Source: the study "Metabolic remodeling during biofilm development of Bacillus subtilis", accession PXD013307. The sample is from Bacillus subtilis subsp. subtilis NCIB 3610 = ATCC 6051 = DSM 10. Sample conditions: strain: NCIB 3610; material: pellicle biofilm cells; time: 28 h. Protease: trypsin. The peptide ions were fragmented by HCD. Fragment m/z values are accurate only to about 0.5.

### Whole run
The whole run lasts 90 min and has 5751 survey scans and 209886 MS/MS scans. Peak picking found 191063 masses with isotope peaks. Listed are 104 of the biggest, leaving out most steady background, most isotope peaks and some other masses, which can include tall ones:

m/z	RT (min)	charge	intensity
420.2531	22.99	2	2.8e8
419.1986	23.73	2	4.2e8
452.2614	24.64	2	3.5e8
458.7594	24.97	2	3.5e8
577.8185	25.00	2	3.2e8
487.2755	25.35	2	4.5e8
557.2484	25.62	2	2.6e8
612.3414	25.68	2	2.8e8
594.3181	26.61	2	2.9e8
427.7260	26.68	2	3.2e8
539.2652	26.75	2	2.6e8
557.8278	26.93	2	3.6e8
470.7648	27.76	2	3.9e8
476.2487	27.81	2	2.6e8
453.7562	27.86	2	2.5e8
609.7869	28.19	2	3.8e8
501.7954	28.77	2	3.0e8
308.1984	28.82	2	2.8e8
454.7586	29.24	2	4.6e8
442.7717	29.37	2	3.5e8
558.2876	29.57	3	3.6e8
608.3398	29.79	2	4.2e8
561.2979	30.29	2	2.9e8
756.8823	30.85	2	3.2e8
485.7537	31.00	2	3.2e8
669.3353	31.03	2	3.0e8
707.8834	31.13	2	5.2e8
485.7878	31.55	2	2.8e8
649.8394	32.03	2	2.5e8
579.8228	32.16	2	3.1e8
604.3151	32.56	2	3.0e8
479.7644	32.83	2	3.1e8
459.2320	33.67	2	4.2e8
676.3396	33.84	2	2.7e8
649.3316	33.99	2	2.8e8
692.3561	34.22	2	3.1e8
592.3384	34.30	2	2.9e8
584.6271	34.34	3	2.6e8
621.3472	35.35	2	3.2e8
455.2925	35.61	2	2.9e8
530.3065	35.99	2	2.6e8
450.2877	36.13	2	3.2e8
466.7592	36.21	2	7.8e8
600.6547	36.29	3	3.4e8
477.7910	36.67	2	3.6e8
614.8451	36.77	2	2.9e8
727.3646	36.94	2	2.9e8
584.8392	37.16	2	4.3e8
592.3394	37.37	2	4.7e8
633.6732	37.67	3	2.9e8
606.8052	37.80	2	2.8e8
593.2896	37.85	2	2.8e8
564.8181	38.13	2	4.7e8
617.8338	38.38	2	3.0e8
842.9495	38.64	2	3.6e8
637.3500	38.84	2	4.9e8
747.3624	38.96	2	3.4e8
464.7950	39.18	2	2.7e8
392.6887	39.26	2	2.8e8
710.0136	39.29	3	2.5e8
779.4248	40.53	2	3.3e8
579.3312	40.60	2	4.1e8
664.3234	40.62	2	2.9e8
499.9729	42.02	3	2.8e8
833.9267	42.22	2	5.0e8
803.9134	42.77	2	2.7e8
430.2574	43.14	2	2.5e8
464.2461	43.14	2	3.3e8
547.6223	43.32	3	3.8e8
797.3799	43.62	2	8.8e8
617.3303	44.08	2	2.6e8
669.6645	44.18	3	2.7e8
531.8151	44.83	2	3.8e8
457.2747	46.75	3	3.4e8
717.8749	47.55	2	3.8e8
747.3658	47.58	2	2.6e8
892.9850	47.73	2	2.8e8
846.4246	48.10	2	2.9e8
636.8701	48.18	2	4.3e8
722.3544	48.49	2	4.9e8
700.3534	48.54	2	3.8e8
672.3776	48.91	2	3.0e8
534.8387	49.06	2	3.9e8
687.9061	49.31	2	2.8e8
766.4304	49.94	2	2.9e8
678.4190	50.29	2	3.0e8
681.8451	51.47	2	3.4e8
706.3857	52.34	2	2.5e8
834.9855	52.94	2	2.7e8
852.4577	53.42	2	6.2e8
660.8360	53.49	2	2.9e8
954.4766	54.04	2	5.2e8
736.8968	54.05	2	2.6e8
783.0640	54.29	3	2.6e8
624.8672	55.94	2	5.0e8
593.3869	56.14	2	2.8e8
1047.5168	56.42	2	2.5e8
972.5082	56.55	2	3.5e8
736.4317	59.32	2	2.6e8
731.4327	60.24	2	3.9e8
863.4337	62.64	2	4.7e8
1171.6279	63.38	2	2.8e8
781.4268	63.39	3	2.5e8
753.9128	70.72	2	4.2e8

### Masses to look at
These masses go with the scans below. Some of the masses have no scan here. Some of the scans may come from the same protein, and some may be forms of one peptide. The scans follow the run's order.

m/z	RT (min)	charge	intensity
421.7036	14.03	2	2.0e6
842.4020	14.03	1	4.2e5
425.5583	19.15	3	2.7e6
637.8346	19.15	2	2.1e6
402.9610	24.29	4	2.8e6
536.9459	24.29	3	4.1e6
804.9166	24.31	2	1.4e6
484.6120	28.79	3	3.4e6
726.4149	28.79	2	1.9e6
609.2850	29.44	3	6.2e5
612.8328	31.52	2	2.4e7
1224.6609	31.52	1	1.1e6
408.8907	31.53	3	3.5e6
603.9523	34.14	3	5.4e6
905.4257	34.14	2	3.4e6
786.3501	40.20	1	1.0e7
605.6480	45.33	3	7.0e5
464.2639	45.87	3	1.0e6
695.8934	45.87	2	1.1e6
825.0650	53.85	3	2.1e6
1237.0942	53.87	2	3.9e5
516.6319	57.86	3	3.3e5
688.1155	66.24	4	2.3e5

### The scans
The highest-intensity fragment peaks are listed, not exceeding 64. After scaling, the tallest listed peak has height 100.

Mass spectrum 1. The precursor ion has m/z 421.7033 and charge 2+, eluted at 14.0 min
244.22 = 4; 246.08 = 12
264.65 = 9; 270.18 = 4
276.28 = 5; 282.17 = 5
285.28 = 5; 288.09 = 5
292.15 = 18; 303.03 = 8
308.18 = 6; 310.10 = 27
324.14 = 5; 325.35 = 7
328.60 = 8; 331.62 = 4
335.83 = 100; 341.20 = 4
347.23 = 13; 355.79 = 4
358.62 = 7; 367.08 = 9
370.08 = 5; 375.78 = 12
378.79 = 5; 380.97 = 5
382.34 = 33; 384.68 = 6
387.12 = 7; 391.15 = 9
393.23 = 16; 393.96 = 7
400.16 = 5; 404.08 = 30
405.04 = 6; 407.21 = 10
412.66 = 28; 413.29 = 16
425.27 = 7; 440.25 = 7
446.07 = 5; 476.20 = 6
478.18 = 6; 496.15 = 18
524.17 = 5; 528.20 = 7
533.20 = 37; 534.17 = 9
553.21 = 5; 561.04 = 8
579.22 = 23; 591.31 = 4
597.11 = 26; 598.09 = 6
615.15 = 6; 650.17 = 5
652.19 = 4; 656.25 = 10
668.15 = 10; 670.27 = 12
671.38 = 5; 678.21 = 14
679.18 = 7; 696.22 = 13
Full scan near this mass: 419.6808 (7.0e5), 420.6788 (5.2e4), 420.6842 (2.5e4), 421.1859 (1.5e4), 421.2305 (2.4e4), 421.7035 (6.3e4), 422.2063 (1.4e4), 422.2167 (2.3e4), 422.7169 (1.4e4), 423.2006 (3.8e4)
Ranking:
1. GDHGETVK	near certain, 99%
Peak assignments:
y2	246.08
b3	310.10
y6 2+	335.83
y3	347.23
b4	367.08
y7 2+	393.23
prec-H2O 2+	412.66
y4	476.20
b5-H2O	478.18
b5	496.15
y5	533.20
y5 isotope	534.17
b6-H2O	579.22
b6	597.11
b6 isotope	598.09
y6	670.27
y6 isotope	671.38
b7-H2O	678.21
b7-H2O isotope	679.18
b7	696.22

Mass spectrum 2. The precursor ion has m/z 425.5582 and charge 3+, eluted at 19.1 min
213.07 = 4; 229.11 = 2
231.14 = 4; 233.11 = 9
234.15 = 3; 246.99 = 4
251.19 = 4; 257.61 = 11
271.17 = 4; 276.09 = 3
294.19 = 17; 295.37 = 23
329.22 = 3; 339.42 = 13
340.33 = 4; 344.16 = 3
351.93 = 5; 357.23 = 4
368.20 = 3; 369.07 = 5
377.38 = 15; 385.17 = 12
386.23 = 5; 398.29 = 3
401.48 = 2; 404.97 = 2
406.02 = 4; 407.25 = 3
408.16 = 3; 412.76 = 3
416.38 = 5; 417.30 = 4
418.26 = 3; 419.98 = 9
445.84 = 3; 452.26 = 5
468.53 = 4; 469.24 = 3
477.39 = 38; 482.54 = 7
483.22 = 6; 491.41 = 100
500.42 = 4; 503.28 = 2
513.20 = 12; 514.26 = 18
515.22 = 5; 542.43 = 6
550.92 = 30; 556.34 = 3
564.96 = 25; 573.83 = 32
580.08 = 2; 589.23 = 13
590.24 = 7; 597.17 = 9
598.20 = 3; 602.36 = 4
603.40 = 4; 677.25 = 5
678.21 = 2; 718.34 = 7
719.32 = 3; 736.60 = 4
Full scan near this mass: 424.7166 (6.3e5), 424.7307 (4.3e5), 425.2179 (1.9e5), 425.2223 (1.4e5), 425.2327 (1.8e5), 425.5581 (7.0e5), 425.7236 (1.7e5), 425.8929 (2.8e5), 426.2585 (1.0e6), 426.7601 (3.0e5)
Ranking:
1. RNNPDRVEFK	near certain, 99%
Peak assignments:
b2	271.17
y2	294.19
a3	357.23
b6 2+	377.38
b3	385.17
b8 2+	491.41
y9-H2O 2+	550.92
b9 2+	564.96
b5	597.17
b5 isotope	598.20

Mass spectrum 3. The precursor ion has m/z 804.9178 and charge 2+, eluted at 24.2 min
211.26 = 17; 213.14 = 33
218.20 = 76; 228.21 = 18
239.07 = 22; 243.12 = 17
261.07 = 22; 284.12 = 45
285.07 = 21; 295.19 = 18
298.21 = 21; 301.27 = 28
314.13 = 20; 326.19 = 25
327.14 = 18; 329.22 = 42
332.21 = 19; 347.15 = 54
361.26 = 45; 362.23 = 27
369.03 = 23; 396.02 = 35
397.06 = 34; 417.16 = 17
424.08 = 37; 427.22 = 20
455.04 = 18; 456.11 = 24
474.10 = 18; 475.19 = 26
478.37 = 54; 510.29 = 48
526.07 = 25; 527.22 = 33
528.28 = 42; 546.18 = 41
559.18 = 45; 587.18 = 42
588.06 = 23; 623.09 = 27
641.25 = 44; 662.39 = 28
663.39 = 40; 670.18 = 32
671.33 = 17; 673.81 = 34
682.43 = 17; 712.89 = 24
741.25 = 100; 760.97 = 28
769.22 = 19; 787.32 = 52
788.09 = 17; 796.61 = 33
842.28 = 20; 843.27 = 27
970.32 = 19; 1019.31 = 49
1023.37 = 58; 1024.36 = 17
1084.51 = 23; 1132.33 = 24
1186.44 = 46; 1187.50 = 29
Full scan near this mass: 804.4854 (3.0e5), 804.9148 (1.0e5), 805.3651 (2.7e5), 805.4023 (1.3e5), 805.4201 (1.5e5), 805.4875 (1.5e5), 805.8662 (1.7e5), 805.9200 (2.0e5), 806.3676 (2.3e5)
Ranking:
1. APDLELKGDHGETVK	near certain, 99%
Peak assignments:
y2-H2O	228.21
b3	284.12
y3	347.15
a4	369.03
b5	526.07
y12 2+	663.39
y6	670.18
y6 isotope	671.33
b13 2+	682.43
y8	842.28
y9	970.32

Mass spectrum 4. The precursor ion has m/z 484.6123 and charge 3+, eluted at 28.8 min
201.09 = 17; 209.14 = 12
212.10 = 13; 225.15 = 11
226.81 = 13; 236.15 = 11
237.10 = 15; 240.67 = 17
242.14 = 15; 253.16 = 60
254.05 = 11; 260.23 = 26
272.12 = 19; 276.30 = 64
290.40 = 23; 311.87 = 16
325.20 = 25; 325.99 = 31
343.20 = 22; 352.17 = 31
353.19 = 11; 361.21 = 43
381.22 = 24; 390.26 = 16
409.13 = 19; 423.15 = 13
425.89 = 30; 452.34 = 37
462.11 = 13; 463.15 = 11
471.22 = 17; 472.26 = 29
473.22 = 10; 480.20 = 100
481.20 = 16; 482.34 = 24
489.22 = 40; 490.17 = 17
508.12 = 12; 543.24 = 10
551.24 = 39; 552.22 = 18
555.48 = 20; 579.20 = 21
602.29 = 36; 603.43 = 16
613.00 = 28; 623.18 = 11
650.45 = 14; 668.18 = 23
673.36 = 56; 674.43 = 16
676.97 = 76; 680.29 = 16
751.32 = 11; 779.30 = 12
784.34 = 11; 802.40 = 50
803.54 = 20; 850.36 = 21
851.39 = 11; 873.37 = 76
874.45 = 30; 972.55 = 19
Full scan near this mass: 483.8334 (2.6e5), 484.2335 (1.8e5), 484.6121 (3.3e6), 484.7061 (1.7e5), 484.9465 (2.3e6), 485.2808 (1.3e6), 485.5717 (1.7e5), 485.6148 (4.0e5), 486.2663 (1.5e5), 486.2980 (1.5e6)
Ranking:
1. VKDHVAEALQTLK	near certain, 99%
Peak assignments:
b4 2+	240.67
y2-H2O	242.14
y2	260.23
b6 2+	325.99
b3 or y3-H2O	343.20
y3	361.21
b7 2+	390.26
b8 2+	425.89
y4-H2O	471.22
y4-NH3	472.26
y4-NH3 isotope	473.22
b4	480.20
b4 isotope	481.20
b9 2+	482.34
y4	489.22
y4 isotope	490.17
y10 2+	555.48
b5	579.20
y5	602.29
y5 isotope	603.43
y11 2+	613.00
y6	673.36
y6 isotope	674.43
y12 2+	676.97
b7	779.30
y7	802.40
y7 isotope	803.54
b8	850.36
b8 isotope	851.39
y8	873.37
y8 isotope	874.45
y9	972.55

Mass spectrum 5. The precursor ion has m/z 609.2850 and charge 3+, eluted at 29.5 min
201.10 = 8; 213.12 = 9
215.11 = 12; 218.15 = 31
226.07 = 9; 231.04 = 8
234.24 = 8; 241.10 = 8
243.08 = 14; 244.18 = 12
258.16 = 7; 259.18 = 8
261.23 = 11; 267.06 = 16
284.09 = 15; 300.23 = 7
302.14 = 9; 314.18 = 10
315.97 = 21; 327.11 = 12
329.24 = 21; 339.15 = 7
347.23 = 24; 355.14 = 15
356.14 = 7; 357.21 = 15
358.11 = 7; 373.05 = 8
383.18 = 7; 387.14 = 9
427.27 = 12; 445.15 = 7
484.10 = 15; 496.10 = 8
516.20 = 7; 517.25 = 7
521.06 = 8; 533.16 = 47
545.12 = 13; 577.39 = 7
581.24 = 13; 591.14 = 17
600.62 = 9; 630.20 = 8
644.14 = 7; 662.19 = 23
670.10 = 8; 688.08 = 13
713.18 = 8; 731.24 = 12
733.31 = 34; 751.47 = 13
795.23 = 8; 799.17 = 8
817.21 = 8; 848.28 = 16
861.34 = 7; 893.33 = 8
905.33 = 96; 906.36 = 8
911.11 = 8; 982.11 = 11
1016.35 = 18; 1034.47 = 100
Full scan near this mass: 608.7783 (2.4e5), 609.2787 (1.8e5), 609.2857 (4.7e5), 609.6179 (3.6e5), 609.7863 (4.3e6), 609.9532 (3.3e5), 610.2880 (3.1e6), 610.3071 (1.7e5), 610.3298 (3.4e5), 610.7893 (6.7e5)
Ranking:
1. M[+15.9949]RVNITLAC[+57.0215]TEC[+57.0215]GER	near certain, 99%
Peak assignments:
b4 2+	259.18
y4 2+	261.23
b5 2+	315.97
b4	517.25
y4	521.06
b5	630.20
b6	731.24
b12 2+	733.31
y6	751.47

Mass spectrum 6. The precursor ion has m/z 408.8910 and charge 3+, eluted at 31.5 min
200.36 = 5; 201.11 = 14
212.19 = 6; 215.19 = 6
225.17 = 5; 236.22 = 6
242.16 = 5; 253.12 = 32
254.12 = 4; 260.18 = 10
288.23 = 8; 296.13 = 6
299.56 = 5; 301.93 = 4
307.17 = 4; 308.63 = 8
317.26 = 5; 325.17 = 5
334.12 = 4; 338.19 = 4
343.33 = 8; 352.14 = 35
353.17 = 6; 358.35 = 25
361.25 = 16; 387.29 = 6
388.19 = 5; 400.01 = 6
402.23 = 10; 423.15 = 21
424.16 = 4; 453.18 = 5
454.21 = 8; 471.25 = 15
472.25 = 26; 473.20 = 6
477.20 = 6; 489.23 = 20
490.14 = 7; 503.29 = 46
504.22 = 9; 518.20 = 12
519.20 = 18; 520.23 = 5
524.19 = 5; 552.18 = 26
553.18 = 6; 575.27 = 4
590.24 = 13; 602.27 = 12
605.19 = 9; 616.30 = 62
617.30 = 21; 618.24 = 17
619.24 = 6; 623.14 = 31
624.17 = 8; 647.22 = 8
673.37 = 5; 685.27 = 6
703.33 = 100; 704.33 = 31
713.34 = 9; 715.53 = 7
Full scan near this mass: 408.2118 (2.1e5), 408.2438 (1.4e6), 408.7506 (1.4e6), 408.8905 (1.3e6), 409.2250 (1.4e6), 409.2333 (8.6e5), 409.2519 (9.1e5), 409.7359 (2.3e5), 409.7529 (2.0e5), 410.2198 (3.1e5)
Against scan 4, the neutral mass is about 227.16 Da lighter. The peaks in common include scan 4's y2, y3, y4, y5 and y6. Moved by the same mass: that scan's b4 to 253.12 (b2 here), b5 to 352.14 (b3 here), b7 to 552.18 (b5 here), b8 to 623.14 (b6 here).
Ranking:
1. DHVAEALQTLK	near certain, 99%
Peak assignments:
y2-H2O	242.16
b2	253.12
y2	260.18
b3-H2O	334.12
b3	352.14
b3 isotope	353.17
y3	361.25
y7 2+	402.23
b4	423.15
b4 isotope	424.16
y4-H2O	471.25
y4-NH3	472.25
y4-NH3 isotope	473.20
y4	489.23
y4 isotope	490.14
b5	552.18
b5 isotope	553.18
y5	602.27
b6-H2O	605.19
b6	623.14
b6 isotope	624.17
y6	673.37

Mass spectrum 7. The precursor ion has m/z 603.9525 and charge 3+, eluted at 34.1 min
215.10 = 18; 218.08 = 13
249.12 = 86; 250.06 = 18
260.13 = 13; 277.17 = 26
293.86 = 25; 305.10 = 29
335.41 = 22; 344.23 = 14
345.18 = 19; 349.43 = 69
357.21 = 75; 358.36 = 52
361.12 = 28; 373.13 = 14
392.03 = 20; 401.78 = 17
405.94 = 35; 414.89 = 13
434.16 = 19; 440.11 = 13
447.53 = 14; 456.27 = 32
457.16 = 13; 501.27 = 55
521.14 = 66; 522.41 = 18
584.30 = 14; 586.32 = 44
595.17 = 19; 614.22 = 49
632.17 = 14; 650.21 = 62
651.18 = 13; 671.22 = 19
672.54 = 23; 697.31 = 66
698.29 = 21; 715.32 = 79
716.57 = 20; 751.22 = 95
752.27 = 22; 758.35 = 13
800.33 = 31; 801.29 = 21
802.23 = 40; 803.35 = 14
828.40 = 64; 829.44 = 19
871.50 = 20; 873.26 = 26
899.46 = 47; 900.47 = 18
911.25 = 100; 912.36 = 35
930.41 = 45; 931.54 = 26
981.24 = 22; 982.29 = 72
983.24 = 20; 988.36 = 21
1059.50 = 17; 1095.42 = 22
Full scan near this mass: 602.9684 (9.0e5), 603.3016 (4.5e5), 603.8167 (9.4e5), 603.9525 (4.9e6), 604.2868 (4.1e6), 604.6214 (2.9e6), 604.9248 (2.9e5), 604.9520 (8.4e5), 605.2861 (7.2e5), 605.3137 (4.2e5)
Compared with scan 5, this peptide measures about 16.00 Da lighter. The peaks in common include that scan's y4 and y6. Shifted by that mass: that scan's b4 to 501.27, b5 to 614.22, b6 to 715.32.
Ranking:
1. MRVNITLAC[+57.0215]TEC[+57.0215]GER	near certain, 99%
Peak assignments:
a2	260.13
y3	361.12
b7 2+	414.89
y7 2+	456.27
b4	501.27
y4	521.14
b5	614.22
y5-H2O	632.17
y5	650.21
y5 isotope	651.18
b6-H2O	697.31
b6	715.32
y6	751.22
y6 isotope	752.27
b7	828.40
b7 isotope	829.44
b8	899.46
b8 isotope	900.47
y7	911.25
y7 isotope	912.36
y8	982.29
y8 isotope	983.24
b9	1059.50
y9	1095.42

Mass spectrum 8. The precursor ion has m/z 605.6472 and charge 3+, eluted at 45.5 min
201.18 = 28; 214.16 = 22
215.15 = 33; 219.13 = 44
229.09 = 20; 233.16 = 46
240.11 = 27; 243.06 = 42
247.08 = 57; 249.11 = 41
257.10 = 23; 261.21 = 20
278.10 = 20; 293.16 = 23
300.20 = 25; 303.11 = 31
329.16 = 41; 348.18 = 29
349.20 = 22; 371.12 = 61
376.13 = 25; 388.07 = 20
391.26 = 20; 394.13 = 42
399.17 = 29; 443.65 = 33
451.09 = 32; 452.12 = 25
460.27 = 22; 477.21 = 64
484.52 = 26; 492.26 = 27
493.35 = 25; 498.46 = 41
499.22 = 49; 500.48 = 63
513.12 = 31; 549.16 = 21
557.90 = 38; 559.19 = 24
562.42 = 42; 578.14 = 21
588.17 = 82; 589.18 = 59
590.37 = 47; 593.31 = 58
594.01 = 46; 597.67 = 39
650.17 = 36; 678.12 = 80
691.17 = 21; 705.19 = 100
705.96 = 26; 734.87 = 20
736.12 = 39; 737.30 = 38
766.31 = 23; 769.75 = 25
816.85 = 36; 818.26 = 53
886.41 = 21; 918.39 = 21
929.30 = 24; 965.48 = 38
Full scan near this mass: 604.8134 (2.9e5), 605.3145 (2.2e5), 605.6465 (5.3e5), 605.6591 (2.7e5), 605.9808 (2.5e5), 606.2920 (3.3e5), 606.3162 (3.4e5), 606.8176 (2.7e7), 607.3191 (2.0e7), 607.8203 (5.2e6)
Ranking:
1. EMQQIADLANIHYIR	near certain, 99%
Peak assignments:
a2	233.16
b2	261.21
y7 2+	443.65
y3	451.09
y8 2+	500.48
y9 2+ or b10 2+	557.90
y4	588.17
y10 2+	593.31
y11 2+	650.17
y7	886.41
b8	929.30

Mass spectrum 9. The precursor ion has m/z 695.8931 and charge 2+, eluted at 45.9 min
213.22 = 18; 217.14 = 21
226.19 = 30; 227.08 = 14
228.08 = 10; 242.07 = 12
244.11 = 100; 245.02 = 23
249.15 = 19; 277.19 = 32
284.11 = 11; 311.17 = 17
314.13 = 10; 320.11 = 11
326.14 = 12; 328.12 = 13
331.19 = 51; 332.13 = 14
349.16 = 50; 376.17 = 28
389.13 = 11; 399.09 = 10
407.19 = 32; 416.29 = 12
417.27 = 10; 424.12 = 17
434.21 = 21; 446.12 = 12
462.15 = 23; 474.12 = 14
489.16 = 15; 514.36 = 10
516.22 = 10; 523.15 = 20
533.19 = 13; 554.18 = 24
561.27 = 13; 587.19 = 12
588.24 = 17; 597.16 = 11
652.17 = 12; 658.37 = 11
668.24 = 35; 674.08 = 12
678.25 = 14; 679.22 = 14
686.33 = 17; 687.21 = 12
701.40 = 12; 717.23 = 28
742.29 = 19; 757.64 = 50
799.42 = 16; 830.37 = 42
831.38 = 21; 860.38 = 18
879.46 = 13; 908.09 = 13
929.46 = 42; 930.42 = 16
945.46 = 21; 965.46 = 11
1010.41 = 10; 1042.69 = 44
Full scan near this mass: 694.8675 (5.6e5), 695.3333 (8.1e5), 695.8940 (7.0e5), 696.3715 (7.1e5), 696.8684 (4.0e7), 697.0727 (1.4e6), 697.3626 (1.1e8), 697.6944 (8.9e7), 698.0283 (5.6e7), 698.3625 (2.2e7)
Ranking:
1. GKYIVLYFYPK	near certain, 99%
Peak assignments:
y2-H2O	226.19
y2	244.11
b3-H2O	331.19
b3	349.16
y3-H2O	389.13
y3	407.19
a4	434.21
b4	462.15
y4	554.18
b5	561.27
y5	717.23
y6	830.37
y6 isotope	831.38
y7	929.46
y7 isotope	930.42
y8	1042.69

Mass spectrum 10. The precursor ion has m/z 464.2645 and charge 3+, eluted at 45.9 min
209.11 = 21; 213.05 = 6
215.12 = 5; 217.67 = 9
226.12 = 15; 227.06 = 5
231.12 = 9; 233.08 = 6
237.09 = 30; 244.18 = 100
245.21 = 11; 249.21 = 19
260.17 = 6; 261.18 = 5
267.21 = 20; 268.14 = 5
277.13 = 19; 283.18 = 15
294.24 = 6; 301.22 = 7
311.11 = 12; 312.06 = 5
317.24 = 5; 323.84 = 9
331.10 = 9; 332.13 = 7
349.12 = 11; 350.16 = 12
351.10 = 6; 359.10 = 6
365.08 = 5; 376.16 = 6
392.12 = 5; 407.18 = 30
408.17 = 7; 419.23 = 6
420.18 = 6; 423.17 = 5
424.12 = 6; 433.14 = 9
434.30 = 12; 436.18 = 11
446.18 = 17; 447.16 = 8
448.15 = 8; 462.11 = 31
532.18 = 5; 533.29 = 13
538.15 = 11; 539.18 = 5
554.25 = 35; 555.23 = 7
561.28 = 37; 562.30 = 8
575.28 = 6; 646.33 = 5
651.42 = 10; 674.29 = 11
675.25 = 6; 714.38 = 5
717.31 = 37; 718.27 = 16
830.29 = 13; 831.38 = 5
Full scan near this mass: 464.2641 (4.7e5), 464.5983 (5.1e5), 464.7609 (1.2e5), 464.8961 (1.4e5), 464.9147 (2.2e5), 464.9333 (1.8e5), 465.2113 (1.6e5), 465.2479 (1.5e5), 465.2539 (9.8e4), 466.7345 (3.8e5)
Same neutral mass as scan 9, at another charge and at about the same time. The peaks in common include scan 9's b3, b4, b5, y2, y3, y4, y5 and y6.
Ranking:
1. GKYIVLYFYPK	near certain, 99%
Peak assignments:
y2-H2O	226.12
y2	244.18
b3-H2O	331.10
b3	349.12
y5 2+	359.10
y3	407.18
y3 isotope	408.17
b7 2+	419.23
b4	462.11
y4	554.25
y4 isotope	555.23
b5	561.28
b5 isotope	562.30
b6	674.29
b6 isotope	675.25
y5	717.31
y5 isotope	718.27
y6	830.29
y6 isotope	831.38

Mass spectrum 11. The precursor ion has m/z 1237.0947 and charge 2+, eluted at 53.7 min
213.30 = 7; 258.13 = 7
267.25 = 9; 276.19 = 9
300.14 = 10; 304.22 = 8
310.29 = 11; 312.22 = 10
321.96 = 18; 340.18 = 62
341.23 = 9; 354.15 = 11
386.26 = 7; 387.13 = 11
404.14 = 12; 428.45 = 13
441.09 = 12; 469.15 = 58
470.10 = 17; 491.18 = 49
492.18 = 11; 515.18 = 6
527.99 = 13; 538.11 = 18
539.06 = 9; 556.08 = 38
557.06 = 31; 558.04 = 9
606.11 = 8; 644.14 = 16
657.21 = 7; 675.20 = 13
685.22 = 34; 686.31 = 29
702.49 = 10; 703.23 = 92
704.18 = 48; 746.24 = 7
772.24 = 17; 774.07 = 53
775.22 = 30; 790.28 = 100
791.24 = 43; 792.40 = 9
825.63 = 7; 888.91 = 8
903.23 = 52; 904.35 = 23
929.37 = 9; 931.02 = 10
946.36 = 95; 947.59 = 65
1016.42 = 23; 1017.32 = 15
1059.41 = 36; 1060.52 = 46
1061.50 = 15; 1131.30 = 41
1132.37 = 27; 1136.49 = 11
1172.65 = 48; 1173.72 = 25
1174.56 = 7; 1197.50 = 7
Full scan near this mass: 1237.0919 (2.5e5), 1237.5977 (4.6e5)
Ranking:
1. DSHESFAELDAVIIGVSPDSQEK	near certain, 99%
Peak assignments:
y2-H2O	258.13
y2	276.19
b3-H2O	321.96
b3	340.18
y3-H2O	386.26
y3-NH3	387.13
y3	404.14
a4	441.09
b4	469.15
b4 isotope	470.10
y4	491.18
y4 isotope	492.18
b5-H2O	538.11
b5	556.08
y5	606.11
a6	675.20
b6-H2O	685.22
y6 or b6	703.23
a7	746.24
y7-H2O	772.24
y7	790.28
y7 isotope	791.24
b8	903.23
b8 isotope	904.35
y9-NH3	929.37
y9	946.36
b9	1016.42
b9 isotope	1017.32
y10	1059.41
b10	1131.30
b10 isotope	1132.37
y21 2+	1136.49
y11	1172.65
y11 isotope	1173.72

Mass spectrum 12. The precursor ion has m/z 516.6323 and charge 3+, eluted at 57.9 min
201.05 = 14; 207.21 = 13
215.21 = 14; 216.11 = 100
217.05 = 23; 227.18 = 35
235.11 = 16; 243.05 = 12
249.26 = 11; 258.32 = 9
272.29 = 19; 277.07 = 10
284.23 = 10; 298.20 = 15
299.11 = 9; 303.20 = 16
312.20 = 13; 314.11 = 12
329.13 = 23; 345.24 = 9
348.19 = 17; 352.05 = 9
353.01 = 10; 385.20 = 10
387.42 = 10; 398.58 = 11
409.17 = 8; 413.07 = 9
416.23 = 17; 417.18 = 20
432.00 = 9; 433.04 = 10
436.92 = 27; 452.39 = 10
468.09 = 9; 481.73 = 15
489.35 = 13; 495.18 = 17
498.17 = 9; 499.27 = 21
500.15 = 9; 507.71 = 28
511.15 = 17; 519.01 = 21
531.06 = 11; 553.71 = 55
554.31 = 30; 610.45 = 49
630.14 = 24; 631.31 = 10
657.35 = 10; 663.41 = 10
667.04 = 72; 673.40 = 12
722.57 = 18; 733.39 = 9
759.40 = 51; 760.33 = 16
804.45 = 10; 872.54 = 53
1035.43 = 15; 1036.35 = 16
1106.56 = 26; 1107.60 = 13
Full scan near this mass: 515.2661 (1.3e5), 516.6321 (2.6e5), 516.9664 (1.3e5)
Ranking:
1. SQLLAYLEDVIKR	near certain, 99%
Peak assignments:
b2	216.11
y4 2+	258.32
y2	303.20
b3	329.13
y3	416.23
y7 2+	436.92
y9 2+	553.71
y10 2+	610.45
y11 2+	667.04
y6	759.40
y6 isotope	760.33
y7	872.54
y9	1106.56
y9 isotope	1107.60

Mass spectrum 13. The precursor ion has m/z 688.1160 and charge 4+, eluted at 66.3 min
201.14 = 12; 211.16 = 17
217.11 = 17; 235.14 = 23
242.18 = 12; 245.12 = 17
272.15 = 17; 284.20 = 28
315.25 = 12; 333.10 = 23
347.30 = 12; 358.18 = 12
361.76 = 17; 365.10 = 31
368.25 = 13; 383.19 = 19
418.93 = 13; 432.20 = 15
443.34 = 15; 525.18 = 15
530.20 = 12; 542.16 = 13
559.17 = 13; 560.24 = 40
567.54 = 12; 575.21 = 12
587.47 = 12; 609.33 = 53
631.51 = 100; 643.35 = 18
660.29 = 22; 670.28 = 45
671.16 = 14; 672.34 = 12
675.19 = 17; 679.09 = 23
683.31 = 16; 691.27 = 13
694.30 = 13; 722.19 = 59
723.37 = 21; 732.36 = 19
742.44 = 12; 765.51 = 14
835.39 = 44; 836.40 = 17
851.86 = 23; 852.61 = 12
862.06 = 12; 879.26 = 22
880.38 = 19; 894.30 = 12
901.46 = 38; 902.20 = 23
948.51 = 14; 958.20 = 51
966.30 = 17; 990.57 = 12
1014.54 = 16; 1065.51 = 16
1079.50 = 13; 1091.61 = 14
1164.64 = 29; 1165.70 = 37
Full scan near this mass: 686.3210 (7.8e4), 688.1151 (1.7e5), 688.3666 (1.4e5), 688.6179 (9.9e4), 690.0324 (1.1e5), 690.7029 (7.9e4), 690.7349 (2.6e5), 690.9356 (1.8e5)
Ranking:
1. HNLPFLLLVDDEHKLAEAFDVWK	near certain, 99%
Peak assignments:
y2	333.10
b6 2+	361.76
b3	365.10
y6 2+	383.19
y3	432.20
y4-NH3 or y13 3+	530.20
b5	609.33
y5	694.30
b6	722.19
b6 isotope	723.37
b7	835.39
y14 2+	851.86
y7	894.30
y15 2+	901.46
b8	948.51
y16 2+	958.20
y17 2+	1014.54

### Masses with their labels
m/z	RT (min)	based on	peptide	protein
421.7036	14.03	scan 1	GDHGETVK	ygaF
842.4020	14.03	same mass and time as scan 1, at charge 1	GDHGETVK	ygaF
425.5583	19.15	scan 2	RNNPDRVEFK	rpmGA
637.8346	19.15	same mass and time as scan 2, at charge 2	RNNPDRVEFK	rpmGA
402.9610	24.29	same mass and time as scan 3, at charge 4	APDLELKGDHGETVK	ygaF
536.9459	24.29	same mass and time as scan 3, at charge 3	APDLELKGDHGETVK	ygaF
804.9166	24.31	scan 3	APDLELKGDHGETVK	ygaF
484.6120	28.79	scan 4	VKDHVAEALQTLK	ygaF
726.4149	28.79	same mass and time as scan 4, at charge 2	VKDHVAEALQTLK	ygaF
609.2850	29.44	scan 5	M[+15.9949]RVNITLAC[+57.0215]TEC[+57.0215]GER	rpmGA
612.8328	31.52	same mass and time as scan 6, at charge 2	DHVAEALQTLK	ygaF
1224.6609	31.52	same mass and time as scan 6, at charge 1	DHVAEALQTLK	ygaF
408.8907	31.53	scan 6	DHVAEALQTLK	ygaF
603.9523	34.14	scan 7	MRVNITLAC[+57.0215]TEC[+57.0215]GER	rpmGA
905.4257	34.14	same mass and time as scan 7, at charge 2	MRVNITLAC[+57.0215]TEC[+57.0215]GER	rpmGA
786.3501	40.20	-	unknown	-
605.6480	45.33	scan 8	EMQQIADLANIHYIR	yngB
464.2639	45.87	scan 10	GKYIVLYFYPK	ygaF
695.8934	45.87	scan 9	GKYIVLYFYPK	ygaF
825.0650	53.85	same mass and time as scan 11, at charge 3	DSHESFAELDAVIIGVSPDSQEK	ygaF
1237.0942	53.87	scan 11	DSHESFAELDAVIIGVSPDSQEK	ygaF
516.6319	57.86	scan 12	SQLLAYLEDVIKR	yngB
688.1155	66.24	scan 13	HNLPFLLLVDDEHKLAEAFDVWK	ygaF

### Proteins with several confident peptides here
- Scans 1, 3, 4, 6, 9, 10, 11 and 13: 7 peptides of Peroxiredoxin Bcp (ygaF, Q796Y8). These scans cover residues 9-23, 29-39, 54-76, 84-106 and 140-152 of its 157 residues.
- Scans 2, 5 and 7: 2 peptides of Large ribosomal subunit protein bL33A (rpmGA, P56849). These scans cover residues 1-15 and 24-33 of its 49 residues.
- Scans 8 and 12: 2 peptides of UTP--glucose-1-phosphate uridylyltransferase YngB (yngB, O31822). These scans cover residues 90-104 and 278-290 of its 297 residues.